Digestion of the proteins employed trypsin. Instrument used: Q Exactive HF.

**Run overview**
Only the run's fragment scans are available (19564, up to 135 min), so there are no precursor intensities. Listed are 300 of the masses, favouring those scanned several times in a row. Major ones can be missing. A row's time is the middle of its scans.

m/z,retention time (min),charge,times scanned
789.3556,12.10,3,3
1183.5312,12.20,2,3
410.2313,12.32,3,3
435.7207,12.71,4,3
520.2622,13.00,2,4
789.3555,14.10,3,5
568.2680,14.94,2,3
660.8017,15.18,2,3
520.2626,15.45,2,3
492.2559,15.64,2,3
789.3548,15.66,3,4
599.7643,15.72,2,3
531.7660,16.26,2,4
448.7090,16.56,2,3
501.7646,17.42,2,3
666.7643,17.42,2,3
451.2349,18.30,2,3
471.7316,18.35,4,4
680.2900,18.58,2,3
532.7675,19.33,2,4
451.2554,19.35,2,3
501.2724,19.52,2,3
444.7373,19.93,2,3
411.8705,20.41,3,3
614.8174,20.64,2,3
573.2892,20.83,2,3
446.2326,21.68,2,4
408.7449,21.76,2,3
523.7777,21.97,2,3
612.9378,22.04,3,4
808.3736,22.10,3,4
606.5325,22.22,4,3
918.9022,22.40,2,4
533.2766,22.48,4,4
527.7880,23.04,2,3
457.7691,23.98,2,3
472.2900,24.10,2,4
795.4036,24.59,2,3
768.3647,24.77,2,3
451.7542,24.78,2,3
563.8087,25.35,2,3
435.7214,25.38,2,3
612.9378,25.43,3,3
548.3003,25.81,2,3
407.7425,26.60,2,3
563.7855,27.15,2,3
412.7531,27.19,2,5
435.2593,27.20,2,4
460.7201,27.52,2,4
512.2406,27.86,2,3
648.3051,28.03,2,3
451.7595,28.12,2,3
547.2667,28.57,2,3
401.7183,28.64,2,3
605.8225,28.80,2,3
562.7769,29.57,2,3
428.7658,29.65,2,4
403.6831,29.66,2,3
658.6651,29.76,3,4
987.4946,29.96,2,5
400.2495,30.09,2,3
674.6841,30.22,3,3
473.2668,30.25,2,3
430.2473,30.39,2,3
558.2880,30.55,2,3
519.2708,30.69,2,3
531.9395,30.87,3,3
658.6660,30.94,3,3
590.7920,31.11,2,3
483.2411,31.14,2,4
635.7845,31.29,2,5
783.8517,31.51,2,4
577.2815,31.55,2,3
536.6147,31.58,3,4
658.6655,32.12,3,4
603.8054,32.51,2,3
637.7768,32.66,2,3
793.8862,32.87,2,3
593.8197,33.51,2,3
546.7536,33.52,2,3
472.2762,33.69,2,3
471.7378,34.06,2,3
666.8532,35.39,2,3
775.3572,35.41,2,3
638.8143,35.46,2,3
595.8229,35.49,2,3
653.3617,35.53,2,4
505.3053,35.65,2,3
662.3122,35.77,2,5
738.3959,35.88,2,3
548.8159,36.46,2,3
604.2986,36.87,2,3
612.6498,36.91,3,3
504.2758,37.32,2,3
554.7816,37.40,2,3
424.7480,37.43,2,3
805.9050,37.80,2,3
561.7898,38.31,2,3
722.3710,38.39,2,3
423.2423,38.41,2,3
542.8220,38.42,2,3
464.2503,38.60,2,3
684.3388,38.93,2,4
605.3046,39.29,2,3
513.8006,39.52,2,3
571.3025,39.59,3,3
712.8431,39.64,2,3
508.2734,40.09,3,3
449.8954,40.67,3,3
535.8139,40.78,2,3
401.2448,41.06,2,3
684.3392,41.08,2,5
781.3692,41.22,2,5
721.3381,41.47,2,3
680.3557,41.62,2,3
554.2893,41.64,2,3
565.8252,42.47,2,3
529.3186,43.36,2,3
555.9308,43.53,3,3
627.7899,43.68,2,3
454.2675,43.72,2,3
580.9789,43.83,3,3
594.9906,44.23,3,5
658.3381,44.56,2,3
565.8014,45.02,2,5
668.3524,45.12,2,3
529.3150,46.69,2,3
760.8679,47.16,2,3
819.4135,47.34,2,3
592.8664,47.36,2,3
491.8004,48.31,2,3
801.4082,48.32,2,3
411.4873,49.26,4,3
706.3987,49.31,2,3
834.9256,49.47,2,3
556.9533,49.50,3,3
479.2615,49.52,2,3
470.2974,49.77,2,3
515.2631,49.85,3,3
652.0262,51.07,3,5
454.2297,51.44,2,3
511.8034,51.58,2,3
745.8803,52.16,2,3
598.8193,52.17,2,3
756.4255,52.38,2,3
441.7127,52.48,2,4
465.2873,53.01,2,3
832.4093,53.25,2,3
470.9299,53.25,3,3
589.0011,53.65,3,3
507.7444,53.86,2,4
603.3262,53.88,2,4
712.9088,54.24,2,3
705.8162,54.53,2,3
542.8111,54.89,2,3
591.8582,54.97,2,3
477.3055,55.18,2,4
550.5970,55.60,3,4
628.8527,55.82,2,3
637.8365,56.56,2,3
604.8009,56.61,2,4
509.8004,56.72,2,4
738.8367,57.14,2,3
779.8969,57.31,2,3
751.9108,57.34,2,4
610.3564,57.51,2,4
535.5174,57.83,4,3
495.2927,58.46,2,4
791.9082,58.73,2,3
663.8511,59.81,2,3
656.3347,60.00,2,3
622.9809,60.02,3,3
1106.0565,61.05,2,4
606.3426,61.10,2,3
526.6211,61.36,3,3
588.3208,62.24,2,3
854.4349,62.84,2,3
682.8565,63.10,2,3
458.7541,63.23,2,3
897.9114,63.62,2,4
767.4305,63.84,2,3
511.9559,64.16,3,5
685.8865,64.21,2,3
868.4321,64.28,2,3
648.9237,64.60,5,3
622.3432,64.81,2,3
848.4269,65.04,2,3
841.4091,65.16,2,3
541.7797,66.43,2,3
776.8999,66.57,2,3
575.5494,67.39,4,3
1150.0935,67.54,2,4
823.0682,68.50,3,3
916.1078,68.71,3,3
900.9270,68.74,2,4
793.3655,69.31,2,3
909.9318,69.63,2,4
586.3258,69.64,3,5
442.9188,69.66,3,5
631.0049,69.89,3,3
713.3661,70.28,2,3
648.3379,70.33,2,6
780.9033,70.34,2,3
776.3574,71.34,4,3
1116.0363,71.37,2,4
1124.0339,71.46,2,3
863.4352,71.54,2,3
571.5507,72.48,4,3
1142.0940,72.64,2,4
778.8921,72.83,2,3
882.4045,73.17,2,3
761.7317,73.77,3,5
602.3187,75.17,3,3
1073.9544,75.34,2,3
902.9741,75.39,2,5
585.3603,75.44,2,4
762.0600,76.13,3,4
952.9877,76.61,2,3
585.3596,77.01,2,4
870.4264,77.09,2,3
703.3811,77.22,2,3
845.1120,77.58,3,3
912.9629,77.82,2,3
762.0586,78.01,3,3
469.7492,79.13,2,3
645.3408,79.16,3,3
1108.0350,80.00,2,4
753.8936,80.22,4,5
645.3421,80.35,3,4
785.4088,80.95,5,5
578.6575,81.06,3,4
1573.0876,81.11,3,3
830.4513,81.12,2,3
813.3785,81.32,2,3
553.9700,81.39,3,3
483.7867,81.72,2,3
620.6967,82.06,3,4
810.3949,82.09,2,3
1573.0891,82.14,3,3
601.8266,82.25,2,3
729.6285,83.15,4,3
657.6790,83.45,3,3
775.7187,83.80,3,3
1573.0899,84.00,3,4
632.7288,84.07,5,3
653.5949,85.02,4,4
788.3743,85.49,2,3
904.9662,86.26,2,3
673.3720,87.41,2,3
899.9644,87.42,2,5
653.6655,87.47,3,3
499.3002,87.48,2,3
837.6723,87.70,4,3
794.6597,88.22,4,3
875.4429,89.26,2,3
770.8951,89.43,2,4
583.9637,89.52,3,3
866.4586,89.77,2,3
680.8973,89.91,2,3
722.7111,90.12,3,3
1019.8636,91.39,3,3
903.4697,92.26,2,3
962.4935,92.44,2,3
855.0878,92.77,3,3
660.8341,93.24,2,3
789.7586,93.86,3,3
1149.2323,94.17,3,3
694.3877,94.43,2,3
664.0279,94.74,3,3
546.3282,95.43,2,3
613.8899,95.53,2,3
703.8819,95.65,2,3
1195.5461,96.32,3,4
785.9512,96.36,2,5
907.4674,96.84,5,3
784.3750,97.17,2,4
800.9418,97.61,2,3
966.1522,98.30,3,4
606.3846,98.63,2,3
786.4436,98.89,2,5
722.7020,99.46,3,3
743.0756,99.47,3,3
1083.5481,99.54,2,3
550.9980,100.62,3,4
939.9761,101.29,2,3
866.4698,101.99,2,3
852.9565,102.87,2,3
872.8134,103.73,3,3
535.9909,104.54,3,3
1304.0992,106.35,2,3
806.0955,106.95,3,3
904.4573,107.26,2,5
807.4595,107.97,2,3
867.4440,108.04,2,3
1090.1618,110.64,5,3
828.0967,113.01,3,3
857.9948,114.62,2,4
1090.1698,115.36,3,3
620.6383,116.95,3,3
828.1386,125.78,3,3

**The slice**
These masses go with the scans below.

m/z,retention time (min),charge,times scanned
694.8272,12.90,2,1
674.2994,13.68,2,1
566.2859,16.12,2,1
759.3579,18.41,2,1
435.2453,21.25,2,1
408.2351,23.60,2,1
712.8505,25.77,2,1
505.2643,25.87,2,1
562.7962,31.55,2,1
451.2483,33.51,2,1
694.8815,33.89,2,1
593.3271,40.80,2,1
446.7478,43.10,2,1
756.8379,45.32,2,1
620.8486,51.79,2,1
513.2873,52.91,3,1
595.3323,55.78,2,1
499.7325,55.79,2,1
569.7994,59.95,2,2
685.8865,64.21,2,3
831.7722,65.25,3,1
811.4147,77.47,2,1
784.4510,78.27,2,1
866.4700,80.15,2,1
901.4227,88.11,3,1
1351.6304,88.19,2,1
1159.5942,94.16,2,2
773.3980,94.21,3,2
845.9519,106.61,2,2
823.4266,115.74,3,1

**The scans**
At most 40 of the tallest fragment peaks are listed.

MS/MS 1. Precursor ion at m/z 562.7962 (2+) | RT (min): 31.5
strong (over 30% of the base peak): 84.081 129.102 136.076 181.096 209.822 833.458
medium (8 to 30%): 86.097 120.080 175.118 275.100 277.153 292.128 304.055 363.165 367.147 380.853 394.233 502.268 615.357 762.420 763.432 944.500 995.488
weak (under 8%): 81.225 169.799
Fragment matches: 175.118: y1+, 502.268: y4+, 615.357: y5+, 762.420: y6+, 833.458: y7+, 292.128: b2+, 363.165: b3+, 275.100: b2-NH3+, 86.097: imm. L/I, 120.080: imm. F, 136.076: imm. Y
Call: YQAFLAQQR (0.99)

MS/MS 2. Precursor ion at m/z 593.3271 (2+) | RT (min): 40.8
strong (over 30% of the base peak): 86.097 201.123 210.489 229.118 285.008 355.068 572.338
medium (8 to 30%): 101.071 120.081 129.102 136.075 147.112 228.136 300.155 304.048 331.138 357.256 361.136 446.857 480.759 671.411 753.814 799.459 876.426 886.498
Fragment matches: 147.112: y1+, 572.338: y5+, 671.411: y6+, 799.459: y8+, 886.498: y9+, 229.118: b2+, 300.155: b3+, 129.102: y1-H2O+, 201.123: a2+, 228.136: internal GAV, 86.097: imm. L/I
Call: DLASGAVPTNLK (0.90)

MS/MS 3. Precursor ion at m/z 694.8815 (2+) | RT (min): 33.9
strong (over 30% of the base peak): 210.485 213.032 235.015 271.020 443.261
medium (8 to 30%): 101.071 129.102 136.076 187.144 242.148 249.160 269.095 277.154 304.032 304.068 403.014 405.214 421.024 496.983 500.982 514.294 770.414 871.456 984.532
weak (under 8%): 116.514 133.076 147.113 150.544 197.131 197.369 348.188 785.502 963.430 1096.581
Fragment matches: 147.113: y1+, 443.261: y5+, 514.294: y6+, 770.414: y9+, 871.456: y10+, 984.532: y11+, 277.154: b2+, 405.214: b3+, 129.102: y1-H2O+, 1096.581: b11-H2O+, 249.160: a2+, 101.071: imm. Q, 136.076: imm. Y
Call: YLQLTGQAAPAAGK (0.99)

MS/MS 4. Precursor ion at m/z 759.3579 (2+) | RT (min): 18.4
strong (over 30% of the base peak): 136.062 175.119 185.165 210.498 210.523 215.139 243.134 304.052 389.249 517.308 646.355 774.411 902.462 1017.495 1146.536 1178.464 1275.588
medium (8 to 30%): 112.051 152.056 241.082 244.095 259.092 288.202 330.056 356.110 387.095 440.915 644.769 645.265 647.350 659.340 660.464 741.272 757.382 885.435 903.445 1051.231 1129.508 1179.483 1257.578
Fragment matches: 175.119: y1+, 288.202: y2+, 389.249: y3+, 517.308: y4+, 646.355: y5+, 774.411: y6+, 902.462: y7+, 1017.495: y8+, 1146.536: y9+, 1275.588: y10+, 243.134: b2+, 757.382: y6-NH3+, 885.435: y7-NH3+, 1129.508: y9-NH3+, 1257.578: y10-H2O+, 215.139: a2+, 241.082: internal EE-H2O, 244.095: internal DQ, 259.092: internal EE
Call: LEEEDQQEQTLR (0.99)

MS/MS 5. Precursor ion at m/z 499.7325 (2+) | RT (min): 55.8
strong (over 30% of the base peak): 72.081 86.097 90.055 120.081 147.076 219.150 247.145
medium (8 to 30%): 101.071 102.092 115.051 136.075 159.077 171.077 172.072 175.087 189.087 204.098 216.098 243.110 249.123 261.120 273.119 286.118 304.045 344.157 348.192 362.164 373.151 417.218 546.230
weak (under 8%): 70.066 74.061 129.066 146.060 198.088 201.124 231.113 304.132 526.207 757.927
Fragment matches: no assignments
Call: no reliable match

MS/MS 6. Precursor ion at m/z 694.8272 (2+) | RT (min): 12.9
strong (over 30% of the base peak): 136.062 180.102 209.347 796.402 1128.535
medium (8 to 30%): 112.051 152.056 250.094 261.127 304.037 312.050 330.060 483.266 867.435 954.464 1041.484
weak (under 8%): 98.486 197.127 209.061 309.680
Fragment matches: 483.266: y4+, 796.402: y7+, 867.435: y8+, 954.464: y9+, 1041.484: y10+, 1128.535: y11+, 261.127: b2+, 197.127: b2-CH4SO+
Call: IM[Oxidation]SSSAPSEPNPR (0.99)

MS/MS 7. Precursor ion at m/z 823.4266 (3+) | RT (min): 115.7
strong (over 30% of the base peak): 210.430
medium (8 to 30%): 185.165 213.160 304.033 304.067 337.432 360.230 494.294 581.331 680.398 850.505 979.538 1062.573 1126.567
Fragment matches: 494.294: y4+, 581.331: y5+, 680.398: y6+, 850.505: y8+, 979.538: y9+, 1126.567: y10+, 213.160: b2+, 360.230: b3+, 185.165: a2+
Call: VLFLENLPEDATM[Oxidation]EGLVSLFSK (0.90)

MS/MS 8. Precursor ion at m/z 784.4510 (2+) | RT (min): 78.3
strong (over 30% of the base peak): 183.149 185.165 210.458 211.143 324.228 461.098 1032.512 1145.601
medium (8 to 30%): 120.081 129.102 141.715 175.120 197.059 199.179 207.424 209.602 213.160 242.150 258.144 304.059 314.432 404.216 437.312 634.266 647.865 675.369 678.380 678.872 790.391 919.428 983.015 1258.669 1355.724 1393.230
Fragment matches: 404.216: y3+, 675.369: y6+, 790.391: y7+, 919.428: y8+, 1032.512: y9+, 1145.601: y10+, 1258.669: y11+, 1355.724: y12+, 678.380: y12++, 213.160: b2+, 129.102: y1-H2O+, 258.144: y2-NH3+, 185.165: a2+, 324.228: internal PIL, 437.312: internal PILL
Call: LVPILLEDSALEQK (0.99)

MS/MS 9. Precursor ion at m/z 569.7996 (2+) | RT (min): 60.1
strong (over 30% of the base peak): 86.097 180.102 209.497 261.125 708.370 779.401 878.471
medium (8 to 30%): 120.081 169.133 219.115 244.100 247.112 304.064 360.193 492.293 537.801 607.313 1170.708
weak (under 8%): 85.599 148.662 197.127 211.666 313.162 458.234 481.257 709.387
Fragment matches: 492.293: y4+, 607.313: y5+, 708.370: y6+, 779.401: y7+, 878.471: y8+, 261.125: b2+, 360.193: b3+, 197.127: b2-CH4SO+, 537.801: precursor-CH4SO++, 219.115: internal M[Oxidation]V-CO, 247.112: internal M[Oxidation]V, 86.097: imm. L/I, 120.081: imm. F
Call: IM[Oxidation]VATDLFGR (0.99)

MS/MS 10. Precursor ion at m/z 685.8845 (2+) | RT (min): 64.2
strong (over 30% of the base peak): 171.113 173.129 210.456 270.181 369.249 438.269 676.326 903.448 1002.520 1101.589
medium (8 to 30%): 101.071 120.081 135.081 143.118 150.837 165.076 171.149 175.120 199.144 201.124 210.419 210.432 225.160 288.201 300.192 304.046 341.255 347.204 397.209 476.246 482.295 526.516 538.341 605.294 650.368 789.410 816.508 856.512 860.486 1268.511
Fragment matches: 175.120: y1+, 347.204: y3+, 476.246: y4+, 605.294: y5+, 676.326: y6+, 789.410: y7+, 903.448: y8+, 1002.520: y9+, 1101.589: y10+, 171.113: b2+, 270.181: b3+, 369.249: b4+, 143.118: a2+, 341.255: a4+, 171.149: internal VV-CO, 199.144: internal VV
Call: GLVVVNLAEETAR (0.99)

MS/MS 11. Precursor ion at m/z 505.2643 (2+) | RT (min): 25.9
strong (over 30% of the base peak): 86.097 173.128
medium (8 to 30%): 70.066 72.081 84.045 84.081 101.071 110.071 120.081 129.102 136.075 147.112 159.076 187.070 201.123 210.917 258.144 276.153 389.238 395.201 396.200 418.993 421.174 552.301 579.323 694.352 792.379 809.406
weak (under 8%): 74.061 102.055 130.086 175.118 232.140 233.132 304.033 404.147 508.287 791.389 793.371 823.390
Fragment matches: 147.112: y1+, 276.153: y2+, 389.238: y3+, 552.301: y4+, 809.406: y6+, 201.123: b2+, 129.102: y1-H2O+, 130.086: y1-NH3+, 258.144: y2-H2O+, 791.389: y6-H2O+, 792.379: y6-NH3+, 396.200: y6-H2O++, 74.061: a1+, 173.128: a2+, 72.081: imm. V, 84.045: imm. E-H2O, 84.081: imm. K-NH3, 86.097: imm. L/I, 101.071: imm. Q, 102.055: imm. E, 136.075: imm. Y
Call: TVQEYLEK (0.99)
Probably co-isolated: DAEDAIYGR, 2+, precursor 505.23. Ions: 175.118: y1+, 187.070: b2+, 232.140: y2+, 395.201: y3+, 508.287: y4+, 579.323: y5+, 694.352: y6+, 823.390: y7+

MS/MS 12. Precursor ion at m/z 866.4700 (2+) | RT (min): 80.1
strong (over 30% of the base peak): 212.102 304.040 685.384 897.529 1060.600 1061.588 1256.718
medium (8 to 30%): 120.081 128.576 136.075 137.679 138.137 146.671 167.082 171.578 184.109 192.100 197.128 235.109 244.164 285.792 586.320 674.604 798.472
Fragment matches: 244.164: y2+, 586.320: y5+, 685.384: y6+, 798.472: y7+, 897.529: y8+, 1060.600: y9+, 1256.718: y11+, 136.075: imm. Y
Call: YTPNPVYVIVDINPK (0.99)

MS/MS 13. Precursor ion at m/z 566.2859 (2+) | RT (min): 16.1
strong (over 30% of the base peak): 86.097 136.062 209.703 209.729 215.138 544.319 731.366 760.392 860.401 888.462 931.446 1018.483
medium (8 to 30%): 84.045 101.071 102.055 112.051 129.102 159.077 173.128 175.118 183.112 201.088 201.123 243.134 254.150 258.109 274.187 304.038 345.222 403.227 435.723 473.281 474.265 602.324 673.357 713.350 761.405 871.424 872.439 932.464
Fragment matches: 175.118: y1+, 274.187: y2+, 403.227: y3+, 474.265: y4+, 602.324: y5+, 731.366: y6+, 860.401: y7+, 931.446: y8+, 1018.483: y9+, 201.123: b2+, 713.350: y6-H2O+, 183.112: b2-H2O+, 254.150: b3-H2O+, 173.128: a2+, 159.077: internal SA, 201.088: internal AE, 258.109: internal EQ, 84.045: imm. E-H2O, 86.097: imm. L/I, 101.071: imm. Q, 102.055: imm. E
Call: LSAEEQAEVR (0.99)

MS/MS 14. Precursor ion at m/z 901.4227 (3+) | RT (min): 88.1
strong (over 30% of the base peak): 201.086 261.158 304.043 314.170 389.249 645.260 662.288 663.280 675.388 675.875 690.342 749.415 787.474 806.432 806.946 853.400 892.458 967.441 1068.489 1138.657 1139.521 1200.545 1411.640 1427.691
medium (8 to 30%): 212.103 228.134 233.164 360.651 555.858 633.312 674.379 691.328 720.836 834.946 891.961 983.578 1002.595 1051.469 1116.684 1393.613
Fragment matches: 389.249: y3+, 633.312: y5+, 690.342: y6+, 853.400: y7+, 967.441: y8+, 1068.489: y9+, 1139.521: y10+, 1411.640: y13+, 201.086: b2+, 314.170: b3+, 1051.469: y9-NH3+, 1393.613: y13-H2O+
Call: AEILGNWNM[Oxidation]FVGSQATNYGEDLTR (0.90)

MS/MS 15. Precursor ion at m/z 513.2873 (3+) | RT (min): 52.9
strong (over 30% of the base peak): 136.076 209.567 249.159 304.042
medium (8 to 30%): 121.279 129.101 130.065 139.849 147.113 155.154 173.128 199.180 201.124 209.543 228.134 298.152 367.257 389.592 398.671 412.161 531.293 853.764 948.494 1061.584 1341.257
Fragment matches: no assignments
Call: unknown

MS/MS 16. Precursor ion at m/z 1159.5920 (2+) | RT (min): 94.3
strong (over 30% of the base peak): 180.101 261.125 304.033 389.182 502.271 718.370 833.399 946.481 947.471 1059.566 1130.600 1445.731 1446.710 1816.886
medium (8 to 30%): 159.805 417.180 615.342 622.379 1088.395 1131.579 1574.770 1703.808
Fragment matches: 718.370: y6+, 833.399: y7+, 946.481: y8+, 1059.566: y9+, 1130.600: y10+, 1445.731: y13+, 1574.770: y14+, 1703.808: y15+, 1816.886: y16+, 261.125: b2+, 389.182: b3+, 502.271: b4+, 615.342: b5+
Call: LM[Oxidation]QLLEEDTVAILDSQLNEK (0.99)

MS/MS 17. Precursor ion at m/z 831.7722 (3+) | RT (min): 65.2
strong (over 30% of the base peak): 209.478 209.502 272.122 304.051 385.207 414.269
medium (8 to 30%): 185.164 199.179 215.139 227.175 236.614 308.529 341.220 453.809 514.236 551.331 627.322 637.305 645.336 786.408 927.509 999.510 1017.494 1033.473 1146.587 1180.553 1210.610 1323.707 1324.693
Fragment matches: 414.269: y4+, 551.331: y5+, 1210.610: y11+, 1323.707: y12+, 272.122: b3+, 385.207: b4+
Call: GDVLITNDGATILNEM[Oxidation]AVVHPVAK (0.90)

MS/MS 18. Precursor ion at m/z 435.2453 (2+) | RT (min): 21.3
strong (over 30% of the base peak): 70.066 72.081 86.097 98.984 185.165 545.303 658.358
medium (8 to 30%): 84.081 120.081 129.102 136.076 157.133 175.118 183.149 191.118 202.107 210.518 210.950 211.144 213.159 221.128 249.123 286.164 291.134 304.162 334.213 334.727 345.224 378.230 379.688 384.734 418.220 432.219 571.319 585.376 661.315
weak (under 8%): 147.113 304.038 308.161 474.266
Fragment matches: 175.118: y1+, 304.162: y2+, 432.219: y3+, 545.303: y4+, 308.161: b3-NH3+, 70.066: imm. P, 86.097: imm. L/I
Call: NPLLQER (0.99)

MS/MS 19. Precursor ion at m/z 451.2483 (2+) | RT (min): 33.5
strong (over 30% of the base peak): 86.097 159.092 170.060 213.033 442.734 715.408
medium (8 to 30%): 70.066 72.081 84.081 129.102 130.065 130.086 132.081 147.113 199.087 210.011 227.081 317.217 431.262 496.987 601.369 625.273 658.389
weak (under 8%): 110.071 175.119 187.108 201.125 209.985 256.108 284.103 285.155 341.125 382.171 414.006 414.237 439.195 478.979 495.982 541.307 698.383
Fragment matches: 147.113: y1+, 317.217: y3+, 431.262: y4+, 601.369: y6+, 658.389: y7+, 715.408: y8+, 129.102: y1-H2O+, 130.086: y1-NH3+, 414.237: y4-NH3+, 698.383: y8-NH3+, 625.273: b7-NH3+, 442.734: precursor-NH3++, 285.155: internal GIN, 84.081: imm. K-NH3, 86.097: imm. L/I, 159.092: imm. W
Call: WGGGINGIK (0.99)

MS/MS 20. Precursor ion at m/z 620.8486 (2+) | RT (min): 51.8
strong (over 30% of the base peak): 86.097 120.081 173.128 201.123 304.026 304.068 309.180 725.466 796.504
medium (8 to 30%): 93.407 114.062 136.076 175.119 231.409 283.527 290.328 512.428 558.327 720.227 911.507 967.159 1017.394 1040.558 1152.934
Fragment matches: 175.119: y1+, 725.466: y7+, 796.504: y8+, 201.123: b2+, 173.128: a2+, 86.097: imm. L/I
Call: SLEDAPVAIVAR (0.90)

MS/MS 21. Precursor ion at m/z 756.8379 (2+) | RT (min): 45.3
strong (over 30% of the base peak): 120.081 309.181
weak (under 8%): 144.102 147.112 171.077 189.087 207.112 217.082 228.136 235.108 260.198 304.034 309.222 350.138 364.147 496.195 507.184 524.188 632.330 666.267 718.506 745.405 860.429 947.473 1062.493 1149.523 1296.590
Fragment matches: 147.112: y1+, 260.198: y2+, 632.330: y5+, 745.405: y6+, 860.429: y7+, 947.473: y8+, 1062.493: y9+, 1149.523: y10+, 1296.590: y11+, 217.082: b2+, 364.147: b3+, 189.087: a2+, 120.081: imm. F
Call: TDFSDSDLNEEIK (0.99)

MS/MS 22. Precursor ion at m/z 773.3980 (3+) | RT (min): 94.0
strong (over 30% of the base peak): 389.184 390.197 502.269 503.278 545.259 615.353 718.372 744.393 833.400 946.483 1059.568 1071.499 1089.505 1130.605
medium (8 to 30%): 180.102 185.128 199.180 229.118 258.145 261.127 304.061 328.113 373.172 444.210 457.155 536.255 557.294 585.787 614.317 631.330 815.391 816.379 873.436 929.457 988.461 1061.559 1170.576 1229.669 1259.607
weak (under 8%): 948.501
Same neutral mass as scan 16, at another charge and at about the same time. Shared peaks include that scan's b3+, b4+, b5+, y6+, y7+, y8+, y9+ and y10+.
Fragment matches: 390.197: y3+, 503.278: y4+, 631.330: y5+, 718.372: y6+, 833.400: y7+, 946.483: y8+, 1059.568: y9+, 1130.605: y10+, 1229.669: y11+, 261.127: b2+, 389.184: b3+, 502.269: b4+, 615.353: b5+, 744.393: b6+, 873.436: b7+, 988.461: b8+, 1089.505: b9+, 1259.607: b11+, 258.145: y2-H2O+, 373.172: y3-NH3+, 614.317: y5-NH3+, 815.391: y7-H2O+, 816.379: y7-NH3+, 929.457: y8-NH3+, 557.294: y10-NH3++, 1071.499: b9-H2O+, 1170.576: b10-H2O+, 185.128: internal AI, 229.118: internal LD, 444.210: internal LDSQ
Call: LM[Oxidation]QLLEEDTVAILDSQLNEK (0.99)

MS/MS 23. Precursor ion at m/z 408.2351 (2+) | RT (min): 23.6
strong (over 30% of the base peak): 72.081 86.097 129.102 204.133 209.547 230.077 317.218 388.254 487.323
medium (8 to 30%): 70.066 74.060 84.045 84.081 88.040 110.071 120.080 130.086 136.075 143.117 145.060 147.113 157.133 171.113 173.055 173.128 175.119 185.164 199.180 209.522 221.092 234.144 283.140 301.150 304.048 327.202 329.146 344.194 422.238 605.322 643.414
Fragment matches: 147.113: y1+, 204.133: y2+, 317.218: y3+, 388.254: y4+, 487.323: y5+, 643.414: y7+, 173.055: b2+, 230.077: b3+, 329.146: b4+, 129.102: y1-H2O+, 130.086: y1-NH3+, 88.040: a1+, 145.060: a2+, 301.150: a4+, 143.117: internal VA-CO, 171.113: internal VA, 327.202: internal GVVA, 72.081: imm. V, 84.081: imm. K-NH3, 86.097: imm. L/I
Call: DGGVVALGK (0.99)

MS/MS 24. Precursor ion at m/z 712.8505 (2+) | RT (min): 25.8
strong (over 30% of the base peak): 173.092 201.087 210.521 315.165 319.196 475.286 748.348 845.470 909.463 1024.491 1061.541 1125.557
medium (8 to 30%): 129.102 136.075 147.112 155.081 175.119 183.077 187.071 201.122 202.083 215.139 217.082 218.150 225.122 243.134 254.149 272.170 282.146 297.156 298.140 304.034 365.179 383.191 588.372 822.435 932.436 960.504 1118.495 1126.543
Fragment matches: 147.112: y1+, 218.150: y2+, 319.196: y3+, 475.286: y5+, 588.372: y6+, 822.435: y8+, 909.463: y9+, 1024.491: y10+, 1125.557: y11+, 201.087: b2+, 129.102: y1-H2O+, 201.122: y2-NH3+, 845.470: y9-CH4SO+, 1061.541: y11-CH4SO+, 183.077: b2-H2O+, 282.146: b3-H2O+, 383.191: b4-H2O+, 173.092: a2+, 217.082: internal TD
Call: EAVTDSSM[Oxidation]LGVTAK (0.99)

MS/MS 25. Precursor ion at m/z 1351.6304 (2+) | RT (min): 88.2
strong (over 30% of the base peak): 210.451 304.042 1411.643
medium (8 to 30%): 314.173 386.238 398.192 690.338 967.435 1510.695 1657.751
The same neutral mass as scan 14, at another charge and at about the same time. The peaks in common include that scan's b3+, y6+, y8+ and y13+.
Fragment matches: 690.338: y6+, 967.435: y8+, 1411.643: y13+, 1510.695: y14+, 1657.751: y15+, 314.173: b3+
Call: AEILGNWNM[Oxidation]FVGSQATNYGEDLTR (0.90)

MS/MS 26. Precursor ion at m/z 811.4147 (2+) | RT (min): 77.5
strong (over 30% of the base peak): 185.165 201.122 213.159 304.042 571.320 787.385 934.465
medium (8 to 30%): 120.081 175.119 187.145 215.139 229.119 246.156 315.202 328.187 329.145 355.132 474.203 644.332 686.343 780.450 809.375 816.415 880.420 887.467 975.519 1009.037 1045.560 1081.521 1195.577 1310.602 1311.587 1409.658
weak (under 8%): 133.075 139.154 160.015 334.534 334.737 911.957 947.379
Fragment matches: 175.119: y1+, 246.156: y2+, 571.320: y5+, 686.343: y6+, 787.385: y7+, 934.465: y8+, 1081.521: y9+, 1195.577: y10+, 1310.602: y11+, 1409.658: y12+, 213.159: b2+, 185.165: a2+, 201.122: internal VE-CO, 229.119: internal VE, 329.145: internal VDN, 120.081: imm. F
Call: IVVDNFFTDPVEAR (0.99)

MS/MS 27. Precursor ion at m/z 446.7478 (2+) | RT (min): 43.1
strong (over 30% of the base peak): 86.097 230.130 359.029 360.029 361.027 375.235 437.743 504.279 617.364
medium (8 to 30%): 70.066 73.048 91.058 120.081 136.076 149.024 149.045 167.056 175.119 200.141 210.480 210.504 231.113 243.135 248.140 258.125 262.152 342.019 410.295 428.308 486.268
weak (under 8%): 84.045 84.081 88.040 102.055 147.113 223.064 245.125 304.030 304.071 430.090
Fragment matches: 175.119: y1+, 262.152: y2+, 375.235: y3+, 504.279: y4+, 617.364: y5+, 245.125: y2-NH3+, 486.268: y4-H2O+, 258.125: b2-H2O+, 248.140: a2+, 437.743: precursor-H2O++, 243.135: internal LE, 84.045: imm. E-H2O, 86.097: imm. L/I, 102.055: imm. E, 120.081: imm. F
Call: QFLELSR (0.99)

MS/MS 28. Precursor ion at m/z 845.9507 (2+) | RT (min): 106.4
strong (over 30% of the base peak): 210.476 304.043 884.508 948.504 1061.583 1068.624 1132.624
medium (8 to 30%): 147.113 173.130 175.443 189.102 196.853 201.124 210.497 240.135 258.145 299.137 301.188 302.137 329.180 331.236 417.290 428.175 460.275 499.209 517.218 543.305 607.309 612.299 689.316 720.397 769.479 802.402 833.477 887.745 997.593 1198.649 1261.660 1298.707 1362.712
Fragment matches: 147.113: y1+, 331.236: y3+, 460.275: y4+, 607.309: y5+, 720.397: y6+, 833.477: y7+, 948.504: y8+, 1061.583: y9+, 1132.624: y10+, 1261.660: y11+, 1362.712: y12+, 201.124: b2+, 258.145: b3+, 329.180: b4+, 769.479: y7-CH4SO+, 884.508: y8-CH4SO+, 997.593: y9-CH4SO+, 1068.624: y10-CH4SO+, 240.135: b3-H2O+, 612.299: b7-H2O+, 173.130: a2+, 301.188: a4+
Call: ISGATEALDLLM[Oxidation]EAIK (0.99)

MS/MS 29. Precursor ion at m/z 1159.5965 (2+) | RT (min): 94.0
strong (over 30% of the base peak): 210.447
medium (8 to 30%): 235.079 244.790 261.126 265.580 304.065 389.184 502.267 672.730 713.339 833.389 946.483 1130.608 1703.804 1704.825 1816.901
The same neutral mass as scan 22, in a different charge state and at about the same time. The peaks in common include that scan's b2+, b3+, b4+, y7+, y8+ and y10+.
Fragment matches: 833.389: y7+, 946.483: y8+, 1130.608: y10+, 1703.804: y15+, 1816.901: y16+, 261.126: b2+, 389.184: b3+, 502.267: b4+
Call: LM[Oxidation]QLLEEDTVAILDSQLNEK (0.90)

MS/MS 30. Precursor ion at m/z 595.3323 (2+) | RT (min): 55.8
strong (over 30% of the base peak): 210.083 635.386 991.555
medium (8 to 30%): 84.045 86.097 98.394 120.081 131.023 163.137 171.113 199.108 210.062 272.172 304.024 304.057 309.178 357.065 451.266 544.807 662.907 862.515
Fragment matches: 451.266: y3+, 635.386: y5+, 862.515: y7+, 991.555: y8+, 544.807: y9++, 199.108: b2+, 171.113: a2+, 84.045: imm. E-H2O, 86.097: imm. L/I
Call: TPENLALLYR (0.99)

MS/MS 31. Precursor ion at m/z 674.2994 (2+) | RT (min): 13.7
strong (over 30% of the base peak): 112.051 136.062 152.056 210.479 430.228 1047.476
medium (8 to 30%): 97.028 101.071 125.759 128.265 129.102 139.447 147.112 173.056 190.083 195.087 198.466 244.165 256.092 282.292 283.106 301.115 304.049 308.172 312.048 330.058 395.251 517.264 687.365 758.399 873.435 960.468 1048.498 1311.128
Fragment matches: 147.112: y1+, 430.228: y4+, 517.264: y5+, 687.365: y7+, 758.399: y8+, 873.435: y9+, 960.468: y10+, 1047.476: y11+, 173.056: b2+, 301.115: b3+, 129.102: y1-H2O+, 283.106: b3-H2O+, 101.071: imm. Q
Call: DGQSSDAGLSPGEK (0.90)

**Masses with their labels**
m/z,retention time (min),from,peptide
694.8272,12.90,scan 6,IM[Oxidation]SSSAPSEPNPR
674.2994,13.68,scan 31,DGQSSDAGLSPGEK
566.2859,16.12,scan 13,LSAEEQAEVR
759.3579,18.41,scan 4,LEEEDQQEQTLR
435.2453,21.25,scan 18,NPLLQER
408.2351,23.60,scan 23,DGGVVALGK
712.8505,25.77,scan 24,EAVTDSSM[Oxidation]LGVTAK
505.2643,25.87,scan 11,TVQEYLEK
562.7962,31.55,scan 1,YQAFLAQQR
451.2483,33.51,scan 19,WGGGINGIK
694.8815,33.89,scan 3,YLQLTGQAAPAAGK
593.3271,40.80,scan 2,DLASGAVPTNLK
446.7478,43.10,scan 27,QFLELSR
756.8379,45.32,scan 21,TDFSDSDLNEEIK
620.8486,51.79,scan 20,SLEDAPVAIVAR
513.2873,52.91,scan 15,not assigned
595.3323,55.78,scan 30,TPENLALLYR
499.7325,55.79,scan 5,not assigned
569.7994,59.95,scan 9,IM[Oxidation]VATDLFGR
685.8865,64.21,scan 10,GLVVVNLAEETAR
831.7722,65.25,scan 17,GDVLITNDGATILNEM[Oxidation]AVVHPVAK
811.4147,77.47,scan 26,IVVDNFFTDPVEAR
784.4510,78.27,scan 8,LVPILLEDSALEQK
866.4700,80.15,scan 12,YTPNPVYVIVDINPK
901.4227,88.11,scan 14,AEILGNWNM[Oxidation]FVGSQATNYGEDLTR
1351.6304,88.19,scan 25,AEILGNWNM[Oxidation]FVGSQATNYGEDLTR
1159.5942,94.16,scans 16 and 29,LM[Oxidation]QLLEEDTVAILDSQLNEK
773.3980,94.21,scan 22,LM[Oxidation]QLLEEDTVAILDSQLNEK
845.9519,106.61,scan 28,ISGATEALDLLM[Oxidation]EAIK
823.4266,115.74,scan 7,VLFLENLPEDATM[Oxidation]EGLVSLFSK